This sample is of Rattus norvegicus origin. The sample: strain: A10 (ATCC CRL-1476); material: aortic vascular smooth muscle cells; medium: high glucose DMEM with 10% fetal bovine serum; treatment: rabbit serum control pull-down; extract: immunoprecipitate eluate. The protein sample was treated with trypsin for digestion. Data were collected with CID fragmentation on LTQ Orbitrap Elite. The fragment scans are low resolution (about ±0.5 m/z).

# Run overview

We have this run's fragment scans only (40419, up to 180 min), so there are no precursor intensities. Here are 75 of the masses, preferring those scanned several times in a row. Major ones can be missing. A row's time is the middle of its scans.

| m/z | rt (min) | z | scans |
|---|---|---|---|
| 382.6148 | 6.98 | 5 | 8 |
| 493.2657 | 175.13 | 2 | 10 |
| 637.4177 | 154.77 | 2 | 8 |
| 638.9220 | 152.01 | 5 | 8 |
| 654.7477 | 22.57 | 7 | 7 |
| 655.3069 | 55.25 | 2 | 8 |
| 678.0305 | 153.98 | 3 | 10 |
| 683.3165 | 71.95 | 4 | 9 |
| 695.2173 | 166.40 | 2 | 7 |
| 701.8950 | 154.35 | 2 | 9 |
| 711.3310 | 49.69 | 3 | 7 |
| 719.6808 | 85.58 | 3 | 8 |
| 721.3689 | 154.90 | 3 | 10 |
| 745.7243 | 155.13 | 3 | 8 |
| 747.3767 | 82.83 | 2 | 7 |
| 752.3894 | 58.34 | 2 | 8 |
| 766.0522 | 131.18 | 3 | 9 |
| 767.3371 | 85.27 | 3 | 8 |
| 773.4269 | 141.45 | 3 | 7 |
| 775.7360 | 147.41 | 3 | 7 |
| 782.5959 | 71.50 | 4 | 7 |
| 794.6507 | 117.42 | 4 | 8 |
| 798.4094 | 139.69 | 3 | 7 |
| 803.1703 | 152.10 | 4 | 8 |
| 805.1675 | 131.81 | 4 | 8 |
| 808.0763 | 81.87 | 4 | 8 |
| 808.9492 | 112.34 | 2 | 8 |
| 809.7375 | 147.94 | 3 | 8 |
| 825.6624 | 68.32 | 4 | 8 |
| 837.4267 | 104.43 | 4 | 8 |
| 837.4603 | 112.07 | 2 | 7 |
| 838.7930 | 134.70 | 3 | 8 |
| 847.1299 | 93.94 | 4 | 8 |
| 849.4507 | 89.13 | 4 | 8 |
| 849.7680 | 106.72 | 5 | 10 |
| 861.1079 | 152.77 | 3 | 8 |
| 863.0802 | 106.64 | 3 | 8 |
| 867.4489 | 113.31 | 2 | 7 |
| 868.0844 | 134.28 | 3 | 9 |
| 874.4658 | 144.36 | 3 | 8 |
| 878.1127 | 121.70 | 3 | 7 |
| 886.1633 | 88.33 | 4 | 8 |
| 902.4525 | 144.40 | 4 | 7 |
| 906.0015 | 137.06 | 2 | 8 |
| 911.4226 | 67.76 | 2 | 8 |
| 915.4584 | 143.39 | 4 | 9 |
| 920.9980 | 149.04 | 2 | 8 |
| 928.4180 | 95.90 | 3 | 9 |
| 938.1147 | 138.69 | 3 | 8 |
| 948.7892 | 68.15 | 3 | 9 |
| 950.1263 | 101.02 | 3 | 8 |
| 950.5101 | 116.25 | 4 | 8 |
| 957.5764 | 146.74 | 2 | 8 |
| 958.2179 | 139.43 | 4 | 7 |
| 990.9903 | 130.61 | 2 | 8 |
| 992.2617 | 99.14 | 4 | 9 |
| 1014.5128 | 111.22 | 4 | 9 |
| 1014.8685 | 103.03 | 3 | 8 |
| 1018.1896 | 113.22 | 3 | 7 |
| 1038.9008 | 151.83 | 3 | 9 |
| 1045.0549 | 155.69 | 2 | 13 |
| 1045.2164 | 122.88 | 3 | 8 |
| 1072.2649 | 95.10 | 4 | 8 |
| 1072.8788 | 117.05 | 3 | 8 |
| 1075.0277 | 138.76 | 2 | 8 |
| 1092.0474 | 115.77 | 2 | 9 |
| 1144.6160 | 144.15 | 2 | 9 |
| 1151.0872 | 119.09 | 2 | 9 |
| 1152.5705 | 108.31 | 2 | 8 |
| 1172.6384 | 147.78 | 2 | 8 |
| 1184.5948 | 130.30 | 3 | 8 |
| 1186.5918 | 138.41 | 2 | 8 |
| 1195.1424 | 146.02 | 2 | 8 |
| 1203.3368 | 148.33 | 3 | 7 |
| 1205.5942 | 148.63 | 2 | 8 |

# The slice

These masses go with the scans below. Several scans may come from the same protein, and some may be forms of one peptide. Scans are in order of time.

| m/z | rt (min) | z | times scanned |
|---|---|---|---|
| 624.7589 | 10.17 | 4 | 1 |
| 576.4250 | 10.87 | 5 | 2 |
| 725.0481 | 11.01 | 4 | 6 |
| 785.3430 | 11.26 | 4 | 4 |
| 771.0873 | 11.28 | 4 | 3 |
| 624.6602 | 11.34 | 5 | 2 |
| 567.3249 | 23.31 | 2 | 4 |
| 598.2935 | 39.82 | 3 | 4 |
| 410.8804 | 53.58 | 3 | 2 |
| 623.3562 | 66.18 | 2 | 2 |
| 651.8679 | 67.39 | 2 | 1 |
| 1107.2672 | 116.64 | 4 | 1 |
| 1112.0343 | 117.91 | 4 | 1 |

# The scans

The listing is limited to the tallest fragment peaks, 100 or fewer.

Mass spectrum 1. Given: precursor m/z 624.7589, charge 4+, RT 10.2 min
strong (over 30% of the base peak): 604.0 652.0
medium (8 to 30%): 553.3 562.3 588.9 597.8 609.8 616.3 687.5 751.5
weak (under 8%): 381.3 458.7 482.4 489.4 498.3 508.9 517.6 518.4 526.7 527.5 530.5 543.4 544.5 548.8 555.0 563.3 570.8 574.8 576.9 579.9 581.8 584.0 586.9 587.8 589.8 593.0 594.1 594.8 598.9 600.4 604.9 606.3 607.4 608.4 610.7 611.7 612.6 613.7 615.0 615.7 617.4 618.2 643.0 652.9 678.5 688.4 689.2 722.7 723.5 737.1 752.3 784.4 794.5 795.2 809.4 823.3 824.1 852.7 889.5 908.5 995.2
Top candidate: AGDQHGGGGGGGSGAAGGGGGENYDDPHK 0.99
Interpreted peaks: {"y(3)": 381.3, "b(14)++": 526.7, "b(15)-H2O++": 553.3, "b(15)++": 562.3, "b(16)-H2O++": 588.9, "b(16)++": 597.8, "y(13)++": 652.0, "y(14)++": 687.5, "y(16)++": 751.5}

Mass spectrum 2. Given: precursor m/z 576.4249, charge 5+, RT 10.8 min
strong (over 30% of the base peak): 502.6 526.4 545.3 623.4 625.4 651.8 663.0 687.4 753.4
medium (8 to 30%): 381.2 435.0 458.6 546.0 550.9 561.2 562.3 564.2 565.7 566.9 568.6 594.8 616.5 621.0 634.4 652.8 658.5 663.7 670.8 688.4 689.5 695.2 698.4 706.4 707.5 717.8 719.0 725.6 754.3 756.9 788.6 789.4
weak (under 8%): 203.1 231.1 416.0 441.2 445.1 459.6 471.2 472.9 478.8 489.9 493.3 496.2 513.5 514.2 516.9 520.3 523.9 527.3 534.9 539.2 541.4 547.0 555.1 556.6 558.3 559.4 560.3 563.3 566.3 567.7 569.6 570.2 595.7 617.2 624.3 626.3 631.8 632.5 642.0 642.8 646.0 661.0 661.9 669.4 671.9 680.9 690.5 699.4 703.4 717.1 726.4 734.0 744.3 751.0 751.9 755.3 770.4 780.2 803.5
Against scan 1, this peptide measures about 382.08 Da heavier. Shared peaks include that scan's y(3), y(13)++ and y(14)++. Shifted by that mass, divided by the ion's charge: that scan's b(14)++ to 717.8 (b(17)++ here), b(15)++ to 753.4 (b(18)++ here).
Top candidate: TENAGDQHGGGGGGGSGAAGGGGGENYDDPHK + a calcium ion in place of two protons (+37.947 Da) (site open) 0.90
Interpreted peaks: {"b(2)": 231.1, "y(3)": 381.2, "y(4)": 496.2, "y(19)+++": 568.6, "y(11)++": 594.8, "y(12)++": 623.4, "y(22)+++": 625.4, "y(13)++": 651.8, "y(14)++": 687.4, "b(17)++": 717.8, "b(18)++": 753.4}

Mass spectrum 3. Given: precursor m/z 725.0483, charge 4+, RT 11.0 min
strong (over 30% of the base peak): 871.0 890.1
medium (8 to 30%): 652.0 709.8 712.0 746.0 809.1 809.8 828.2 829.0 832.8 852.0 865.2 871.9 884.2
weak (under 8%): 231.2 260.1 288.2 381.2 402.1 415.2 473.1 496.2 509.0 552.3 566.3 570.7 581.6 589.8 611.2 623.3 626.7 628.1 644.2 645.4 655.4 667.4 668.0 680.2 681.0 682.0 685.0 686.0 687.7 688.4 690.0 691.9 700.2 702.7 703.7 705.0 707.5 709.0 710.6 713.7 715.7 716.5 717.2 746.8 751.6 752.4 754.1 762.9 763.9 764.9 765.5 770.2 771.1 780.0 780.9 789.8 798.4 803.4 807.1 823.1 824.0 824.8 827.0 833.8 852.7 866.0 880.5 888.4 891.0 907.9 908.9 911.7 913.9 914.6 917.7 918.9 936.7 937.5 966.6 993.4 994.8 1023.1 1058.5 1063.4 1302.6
Top candidate: no reliable match

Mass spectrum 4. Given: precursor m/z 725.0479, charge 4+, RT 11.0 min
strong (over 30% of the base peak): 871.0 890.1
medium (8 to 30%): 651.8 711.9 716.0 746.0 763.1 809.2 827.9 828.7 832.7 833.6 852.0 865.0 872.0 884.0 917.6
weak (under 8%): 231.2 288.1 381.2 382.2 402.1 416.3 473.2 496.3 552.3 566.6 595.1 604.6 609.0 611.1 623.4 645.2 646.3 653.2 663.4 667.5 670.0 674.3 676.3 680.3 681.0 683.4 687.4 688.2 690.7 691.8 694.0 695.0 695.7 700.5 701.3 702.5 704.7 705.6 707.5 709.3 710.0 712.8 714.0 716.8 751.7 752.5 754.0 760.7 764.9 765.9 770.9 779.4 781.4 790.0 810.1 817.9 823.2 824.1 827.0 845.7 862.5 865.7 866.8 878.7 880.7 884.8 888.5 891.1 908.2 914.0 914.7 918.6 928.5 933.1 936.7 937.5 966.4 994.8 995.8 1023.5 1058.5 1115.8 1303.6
Top candidate: no confident match

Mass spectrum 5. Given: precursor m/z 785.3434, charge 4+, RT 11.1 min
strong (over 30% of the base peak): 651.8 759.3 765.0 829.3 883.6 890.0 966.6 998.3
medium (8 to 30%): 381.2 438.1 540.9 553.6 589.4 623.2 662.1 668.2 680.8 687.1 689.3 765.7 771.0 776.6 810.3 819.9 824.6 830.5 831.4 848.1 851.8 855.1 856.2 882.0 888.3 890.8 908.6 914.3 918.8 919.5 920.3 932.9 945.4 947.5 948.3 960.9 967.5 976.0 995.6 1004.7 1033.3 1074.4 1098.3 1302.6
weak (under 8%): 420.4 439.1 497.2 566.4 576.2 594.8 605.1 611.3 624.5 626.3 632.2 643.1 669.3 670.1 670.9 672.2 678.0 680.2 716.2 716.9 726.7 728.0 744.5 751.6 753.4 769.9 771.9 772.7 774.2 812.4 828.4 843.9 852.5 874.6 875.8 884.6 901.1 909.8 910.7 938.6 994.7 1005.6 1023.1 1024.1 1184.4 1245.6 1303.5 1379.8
Relative to scan 1, this peptide measures about 642.34 Da heavier. Recurring here: scan 1's y(3) and y(13)++. Moved by the same mass, divided by the ion's charge: scan 1's b(14)++ to 848.1 (b(19)++ here), b(15)++ to 883.6 (b(20)++ here), b(16)++ to 918.8 (b(21)++ here).
Top candidate: [Carbamidomethyl]-LKTENAGDQHGGGGGGGSGAAGGGGGENYDDPHK 0.60; else another sequence or form 0.40
Interpreted peaks: {"y(3)": 381.2, "b(20)+++": 589.4, "y(5)": 611.3, "y(12)++": 623.2, "y(13)++": 651.8, "b(13)++": 662.1, "b(25)+++": 689.3, "b(7)-H2O": 753.4, "y(6)": 774.2, "b(19)++": 848.1, "y(19)++": 851.8, "b(30)+++": 882.0, "b(20)++": 883.6, "y(7)": 888.3, "b(21)++": 918.8, "b(31)+++": 920.3, "b(22)++ or y(32)+++": 947.5, "b(23)++": 976.0, "b(24)-H2O++": 995.6, "b(33)+++": 998.3, "b(24)++": 1004.7, "b(25)++": 1033.3, "y(9)": 1074.4, "y(12)": 1245.6, "y(13)": 1302.6, "y(13) iso1": 1303.5}

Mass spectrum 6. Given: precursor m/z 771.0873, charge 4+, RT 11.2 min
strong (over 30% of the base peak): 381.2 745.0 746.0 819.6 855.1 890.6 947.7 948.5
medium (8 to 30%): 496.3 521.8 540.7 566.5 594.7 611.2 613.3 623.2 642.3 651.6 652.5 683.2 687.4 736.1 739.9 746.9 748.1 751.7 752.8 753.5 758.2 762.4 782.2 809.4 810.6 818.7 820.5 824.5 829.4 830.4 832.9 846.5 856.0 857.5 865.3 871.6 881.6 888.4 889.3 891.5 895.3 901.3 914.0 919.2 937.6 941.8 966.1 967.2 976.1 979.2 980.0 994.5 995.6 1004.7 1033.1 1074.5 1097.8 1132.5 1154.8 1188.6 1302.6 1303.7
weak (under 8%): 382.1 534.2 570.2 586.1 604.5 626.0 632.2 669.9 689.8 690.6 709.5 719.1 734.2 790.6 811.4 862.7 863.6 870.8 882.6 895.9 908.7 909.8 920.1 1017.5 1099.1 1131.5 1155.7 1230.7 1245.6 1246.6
Against scan 1, the neutral mass is about 585.31 Da heavier. The peaks in common include scan 1's y(3) and y(14)++. Moved by the same mass, divided by the ion's charge: that scan's b(14)++ to 819.6 (b(19)++ here), b(15)++ to 855.1 (b(20)++ here), b(16)++ to 890.6 (b(21)++ here).
Top candidate: LKTENAGDQHGGGGGGGSGAAGGGGGENYDDPHK 0.99
Interpreted peaks: {"y(3)": 381.2, "y(3) iso1": 382.1, "y(4)": 496.3, "y(5)": 611.2, "y(14)++": 687.4, "b(19)++": 819.6, "b(8)": 829.4, "b(8) iso1": 830.4, "b(20)++": 855.1, "y(7)": 888.4, "y(7) iso1": 889.3, "b(21)++": 890.6, "b(22)++": 919.2, "y(22)++": 937.6, "b(23)++ or y(32)+++": 947.7, "y(23)++": 966.1, "b(24)++": 976.1, "y(24)++": 994.5, "b(25)++": 1004.7, "y(8)": 1017.5, "b(26)++": 1033.1, "y(9)": 1074.5, "b(27)++": 1097.8, "y(10)": 1131.5, "b(28)++": 1154.8, "y(11)": 1188.6, "y(12)": 1245.6, "y(12) iso1": 1246.6, "y(13)": 1302.6, "y(13) iso1": 1303.7}

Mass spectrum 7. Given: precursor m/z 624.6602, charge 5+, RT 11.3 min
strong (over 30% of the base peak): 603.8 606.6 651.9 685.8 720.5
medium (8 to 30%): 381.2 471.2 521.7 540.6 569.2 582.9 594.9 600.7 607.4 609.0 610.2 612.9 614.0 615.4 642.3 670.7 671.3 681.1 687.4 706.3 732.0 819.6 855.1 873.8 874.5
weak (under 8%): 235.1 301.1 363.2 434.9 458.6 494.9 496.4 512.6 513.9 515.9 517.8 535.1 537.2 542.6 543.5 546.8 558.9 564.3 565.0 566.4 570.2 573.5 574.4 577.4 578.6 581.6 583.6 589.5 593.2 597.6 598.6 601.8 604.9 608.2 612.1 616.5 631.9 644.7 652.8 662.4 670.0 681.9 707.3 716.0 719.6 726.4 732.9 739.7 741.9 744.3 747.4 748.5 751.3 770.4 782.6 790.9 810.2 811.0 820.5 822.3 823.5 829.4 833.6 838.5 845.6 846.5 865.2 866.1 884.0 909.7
Top candidate: unknown

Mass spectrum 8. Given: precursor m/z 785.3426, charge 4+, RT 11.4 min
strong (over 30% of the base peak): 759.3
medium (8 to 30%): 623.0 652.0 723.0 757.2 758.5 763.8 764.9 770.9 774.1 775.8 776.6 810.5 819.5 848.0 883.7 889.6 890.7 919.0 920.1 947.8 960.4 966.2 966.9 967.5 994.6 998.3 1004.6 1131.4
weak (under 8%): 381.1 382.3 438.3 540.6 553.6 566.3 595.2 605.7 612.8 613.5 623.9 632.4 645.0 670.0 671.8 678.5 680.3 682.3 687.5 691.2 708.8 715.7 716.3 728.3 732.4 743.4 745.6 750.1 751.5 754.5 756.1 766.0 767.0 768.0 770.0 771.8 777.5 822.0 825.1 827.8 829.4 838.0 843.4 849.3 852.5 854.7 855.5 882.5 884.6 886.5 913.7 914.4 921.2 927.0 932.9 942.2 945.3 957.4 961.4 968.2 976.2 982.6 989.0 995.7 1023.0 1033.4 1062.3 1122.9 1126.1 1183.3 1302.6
Top candidate: [Carbamidomethyl]-LKTENAGDQHGGGGGGGSGAAGGGGGENYDDPHK 0.40; else LKTENAGDQH[Carbamidomethyl]GGGGGGGSGAAGGGGGENYDDPHK 0.15; else LKTENAGDQHGGGGGGGSGAAGGGGGENYDDPH[Carbamidomethyl]K 0.05; else another sequence or form 0.40
Interpreted peaks for the leading candidate: {"y(3)": 381.1, "y(13)++": 652.0, "y(15)++": 723.0, "b(17)++": 775.8, "b(18)-H2O++": 810.5, "b(18)++": 819.5, "b(19)++": 848.0, "b(20)++": 883.7, "b(8)": 886.5, "b(21)++": 919.0, "b(22)++ or y(32)+++": 947.8, "y(23)++": 966.2, "b(23)-H2O++": 966.9, "y(24)++": 994.6, "b(33)+++": 998.3, "b(24)++": 1004.6, "y(10)": 1131.4, "y(13)": 1302.6}

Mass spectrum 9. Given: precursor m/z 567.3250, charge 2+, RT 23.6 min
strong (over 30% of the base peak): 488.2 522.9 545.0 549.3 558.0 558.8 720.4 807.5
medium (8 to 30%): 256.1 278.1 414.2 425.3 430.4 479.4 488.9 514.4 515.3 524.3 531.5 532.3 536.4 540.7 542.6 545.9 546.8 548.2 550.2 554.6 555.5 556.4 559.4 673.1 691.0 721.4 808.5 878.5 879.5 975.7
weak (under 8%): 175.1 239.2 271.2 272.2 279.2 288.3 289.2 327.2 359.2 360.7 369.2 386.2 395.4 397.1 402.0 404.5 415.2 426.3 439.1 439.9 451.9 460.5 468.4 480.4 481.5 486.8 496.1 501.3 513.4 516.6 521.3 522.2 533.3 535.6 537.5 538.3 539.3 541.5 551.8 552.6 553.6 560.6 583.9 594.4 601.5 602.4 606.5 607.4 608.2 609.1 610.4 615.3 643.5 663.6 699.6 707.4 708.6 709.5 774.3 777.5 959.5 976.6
Top candidate: [Carbamidomethyl]-TPASPVVHIR 0.70; else another sequence or form 0.30
Interpreted peaks: {"y(1)": 175.1, "b(2)": 256.1, "y(2)": 288.3, "b(3)": 327.2, "a(4)": 386.2, "b(4)": 414.2, "b(4) iso1": 415.2, "y(3)": 425.3, "y(3) iso1": 426.3, "y(9)-H2O++": 479.4, "y(9)++": 488.2, "y(4)": 524.3, "precursor-H2O++": 558.0, "b(6)": 610.4, "y(6)": 720.4, "y(6) iso1": 721.4, "y(7)": 807.5, "y(7) iso1": 808.5, "y(8)": 878.5, "y(8) iso1": 879.5, "b(9)": 959.5, "y(9)": 975.7, "y(9) iso1": 976.6}

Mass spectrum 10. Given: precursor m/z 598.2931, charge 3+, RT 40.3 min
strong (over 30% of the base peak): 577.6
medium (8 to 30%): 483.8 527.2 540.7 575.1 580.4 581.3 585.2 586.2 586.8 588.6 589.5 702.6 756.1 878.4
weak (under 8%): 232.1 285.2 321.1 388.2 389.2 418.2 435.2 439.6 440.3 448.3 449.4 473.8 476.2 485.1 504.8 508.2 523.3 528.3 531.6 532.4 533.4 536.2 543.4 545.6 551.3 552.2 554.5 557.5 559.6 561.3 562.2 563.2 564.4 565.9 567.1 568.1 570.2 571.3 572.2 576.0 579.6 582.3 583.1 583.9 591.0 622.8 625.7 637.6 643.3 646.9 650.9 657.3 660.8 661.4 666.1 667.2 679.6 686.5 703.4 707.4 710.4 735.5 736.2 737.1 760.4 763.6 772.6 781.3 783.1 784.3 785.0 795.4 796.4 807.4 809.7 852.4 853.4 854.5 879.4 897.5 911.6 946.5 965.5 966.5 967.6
Top candidate: [Carbamidomethyl]-QPPLLGDHPAEYGEGR 0.70; else another sequence or form 0.30
Interpreted peaks: {"y(2)": 232.1, "y(4)": 418.2, "y(5)": 581.3, "y(5) iso1": 582.3, "y(11)-H2O++": 585.2, "b(5)-NH3": 589.5, "y(6)": 710.4, "y(14)++": 756.1, "y(8)": 878.4, "y(8) iso1": 879.4}

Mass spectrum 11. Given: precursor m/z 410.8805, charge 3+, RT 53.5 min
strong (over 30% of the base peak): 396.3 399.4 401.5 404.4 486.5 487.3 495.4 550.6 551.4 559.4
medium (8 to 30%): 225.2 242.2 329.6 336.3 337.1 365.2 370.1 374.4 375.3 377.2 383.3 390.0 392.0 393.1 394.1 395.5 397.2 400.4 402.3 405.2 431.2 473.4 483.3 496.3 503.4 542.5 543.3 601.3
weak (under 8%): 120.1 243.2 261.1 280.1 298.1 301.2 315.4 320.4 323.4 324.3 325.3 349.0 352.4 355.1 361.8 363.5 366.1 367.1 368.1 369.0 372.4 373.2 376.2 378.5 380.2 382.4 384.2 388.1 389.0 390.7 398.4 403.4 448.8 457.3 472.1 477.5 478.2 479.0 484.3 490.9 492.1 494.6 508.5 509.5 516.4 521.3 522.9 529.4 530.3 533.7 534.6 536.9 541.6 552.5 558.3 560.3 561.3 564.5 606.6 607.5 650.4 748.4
Top candidate: KIIM[Oxidation]GLDKMK + a calcium ion in place of two protons (+37.947 Da) (site open) 0.85; else another sequence or form 0.15
Interpreted peaks: {"b(2)-NH3 or y(5)+++": 225.2, "b(2)": 242.2, "b(6)++ or y(5)++": 337.1, "y(6)++": 365.2, "b(7)-H2O++": 404.4, "y(8)++": 495.4, "y(4) or b(5)": 559.4}

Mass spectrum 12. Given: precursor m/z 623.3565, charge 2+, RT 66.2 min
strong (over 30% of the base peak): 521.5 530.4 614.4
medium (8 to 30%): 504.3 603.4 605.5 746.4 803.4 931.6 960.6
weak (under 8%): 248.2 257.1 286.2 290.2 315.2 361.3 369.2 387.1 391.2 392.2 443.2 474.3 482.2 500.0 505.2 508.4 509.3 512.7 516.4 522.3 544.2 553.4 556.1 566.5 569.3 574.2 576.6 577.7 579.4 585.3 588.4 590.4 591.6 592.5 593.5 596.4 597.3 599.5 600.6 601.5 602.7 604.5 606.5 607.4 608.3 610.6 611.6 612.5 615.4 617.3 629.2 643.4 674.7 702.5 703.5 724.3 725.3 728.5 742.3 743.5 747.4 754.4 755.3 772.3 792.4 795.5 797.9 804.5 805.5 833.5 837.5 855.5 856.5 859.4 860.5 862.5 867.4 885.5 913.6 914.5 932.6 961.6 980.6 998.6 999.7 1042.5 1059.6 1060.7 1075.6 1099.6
Top candidate: SVQQTVELLTK 0.99
Interpreted peaks: {"y(2)": 248.2, "b(3)": 315.2, "y(3)": 361.3, "y(4)": 474.3, "y(9)-H2O++": 521.5, "y(9)++": 530.4, "b(5)": 544.2, "y(5)-H2O": 585.3, "y(5)": 603.4, "y(5) iso1": 604.5, "precursor-H2O++": 614.4, "y(6)": 702.5, "y(6) iso1": 703.5, "b(7)": 772.3, "y(7)": 803.4, "y(7) iso1": 804.5, "y(8)-H2O": 913.6, "y(8)": 931.6, "y(8) iso1": 932.6, "b(9)": 998.6, "b(9) iso1": 999.7, "y(9)": 1059.6, "y(9) iso1": 1060.7, "b(10)": 1099.6}

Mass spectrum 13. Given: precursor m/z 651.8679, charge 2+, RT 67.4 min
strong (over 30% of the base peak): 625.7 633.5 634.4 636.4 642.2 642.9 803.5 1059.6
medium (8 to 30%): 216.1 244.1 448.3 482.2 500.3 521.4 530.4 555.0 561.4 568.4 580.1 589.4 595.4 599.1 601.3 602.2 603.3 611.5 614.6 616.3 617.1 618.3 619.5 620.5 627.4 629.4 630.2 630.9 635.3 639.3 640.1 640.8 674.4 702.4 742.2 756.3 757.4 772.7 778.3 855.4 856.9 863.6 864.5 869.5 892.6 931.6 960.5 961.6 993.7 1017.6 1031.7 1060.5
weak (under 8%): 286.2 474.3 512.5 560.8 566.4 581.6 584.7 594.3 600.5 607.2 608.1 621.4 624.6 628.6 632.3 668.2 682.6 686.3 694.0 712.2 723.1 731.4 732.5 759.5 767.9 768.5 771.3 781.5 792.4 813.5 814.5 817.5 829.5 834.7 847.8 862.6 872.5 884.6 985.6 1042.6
Top candidate: [Carbamidomethyl]-SVQQTVELLTK 0.35; else another sequence or form 0.65
Interpreted peaks: {"a(2)": 216.1, "b(2)": 244.1, "y(4)": 474.3, "b(4)-H2O": 482.2, "b(4)": 500.3, "y(9)++": 530.4, "y(10)++": 580.1, "b(5)": 601.3, "y(5)": 603.3, "precursor-H2O++": 642.9, "y(6)": 702.4, "y(7)": 803.5, "b(7)": 829.5, "y(8)": 931.6, "y(9)-NH3": 1042.6, "y(9)": 1059.6, "y(9) iso1": 1060.5}

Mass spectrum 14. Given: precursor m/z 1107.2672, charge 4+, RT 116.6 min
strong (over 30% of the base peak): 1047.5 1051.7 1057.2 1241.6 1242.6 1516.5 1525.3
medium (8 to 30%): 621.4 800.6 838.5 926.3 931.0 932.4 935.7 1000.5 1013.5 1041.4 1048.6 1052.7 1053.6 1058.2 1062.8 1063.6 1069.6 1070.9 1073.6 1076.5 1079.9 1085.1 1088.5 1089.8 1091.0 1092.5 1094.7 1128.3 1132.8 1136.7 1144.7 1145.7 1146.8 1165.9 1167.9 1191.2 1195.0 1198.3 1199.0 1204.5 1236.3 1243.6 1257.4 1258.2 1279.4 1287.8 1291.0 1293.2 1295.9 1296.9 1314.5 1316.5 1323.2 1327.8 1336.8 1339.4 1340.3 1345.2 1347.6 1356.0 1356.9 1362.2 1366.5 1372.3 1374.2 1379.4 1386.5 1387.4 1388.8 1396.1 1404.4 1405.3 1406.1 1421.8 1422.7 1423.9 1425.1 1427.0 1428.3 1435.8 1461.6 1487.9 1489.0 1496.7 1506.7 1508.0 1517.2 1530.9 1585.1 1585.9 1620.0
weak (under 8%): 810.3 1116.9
Top candidate: no reliable match

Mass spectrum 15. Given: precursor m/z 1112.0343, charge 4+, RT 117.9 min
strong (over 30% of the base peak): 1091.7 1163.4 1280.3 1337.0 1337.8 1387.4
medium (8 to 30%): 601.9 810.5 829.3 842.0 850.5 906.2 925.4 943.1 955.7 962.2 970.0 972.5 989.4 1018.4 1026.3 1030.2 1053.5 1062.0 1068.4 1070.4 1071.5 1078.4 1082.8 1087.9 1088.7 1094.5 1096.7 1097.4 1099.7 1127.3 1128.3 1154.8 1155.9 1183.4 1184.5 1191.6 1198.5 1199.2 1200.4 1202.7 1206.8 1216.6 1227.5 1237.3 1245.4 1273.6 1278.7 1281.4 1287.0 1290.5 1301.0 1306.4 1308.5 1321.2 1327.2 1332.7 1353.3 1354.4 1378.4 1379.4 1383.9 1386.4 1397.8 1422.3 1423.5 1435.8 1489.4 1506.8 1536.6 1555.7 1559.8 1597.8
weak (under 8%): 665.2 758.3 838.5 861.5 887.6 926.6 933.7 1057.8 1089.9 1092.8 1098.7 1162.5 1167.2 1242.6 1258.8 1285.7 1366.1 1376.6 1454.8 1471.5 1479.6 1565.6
Top candidate: unassigned

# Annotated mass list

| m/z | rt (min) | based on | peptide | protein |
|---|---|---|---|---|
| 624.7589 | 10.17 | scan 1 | AGDQHGGGGGGGSGAAGGGGGENYDDPHK | Hnrnpl |
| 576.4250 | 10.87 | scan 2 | TENAGDQHGGGGGGGSGAAGGGGGENYDDPHK with a calcium ion in place of two protons (+37.947 Da); the site is not settled | Hnrnpl |
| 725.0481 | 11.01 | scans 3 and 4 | no label | - |
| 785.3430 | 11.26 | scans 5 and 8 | [Carbamidomethyl]-LKTENAGDQHGGGGGGGSGAAGGGGGENYDDPHK (uncertain) | Hnrnpl, if the peptide is right |
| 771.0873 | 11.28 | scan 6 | LKTENAGDQHGGGGGGGSGAAGGGGGENYDDPHK | Hnrnpl |
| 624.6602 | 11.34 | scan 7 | no label | - |
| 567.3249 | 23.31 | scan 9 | [Carbamidomethyl]-TPASPVVHIR (uncertain) | Hnrnpl, if the peptide is right |
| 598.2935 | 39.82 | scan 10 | [Carbamidomethyl]-QPPLLGDHPAEYGEGR (uncertain) | Hnrnpl, if the peptide is right |
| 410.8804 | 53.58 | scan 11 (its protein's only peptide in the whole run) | KIIM[Oxidation]GLDKMK, carrying a calcium ion in place of two protons (+37.947 Da) at an undetermined site | Ncbp2 (rests on one peptide) |
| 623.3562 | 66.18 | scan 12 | SVQQTVELLTK | Med20 |
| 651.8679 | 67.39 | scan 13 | [Carbamidomethyl]-SVQQTVELLTK (only a guess) | Med20, if the peptide is right |
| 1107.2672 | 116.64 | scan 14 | no label | - |
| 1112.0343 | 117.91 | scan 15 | no label | - |

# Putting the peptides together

- Scans 1, 2 and 6: 3 peptides of Heterogeneous nuclear ribonucleoprotein L (Hnrnpl, F1LQ48). These scans cover residues 61-94 of its 623 residues. Scans 5, 8, 9 and 10 may belong here too.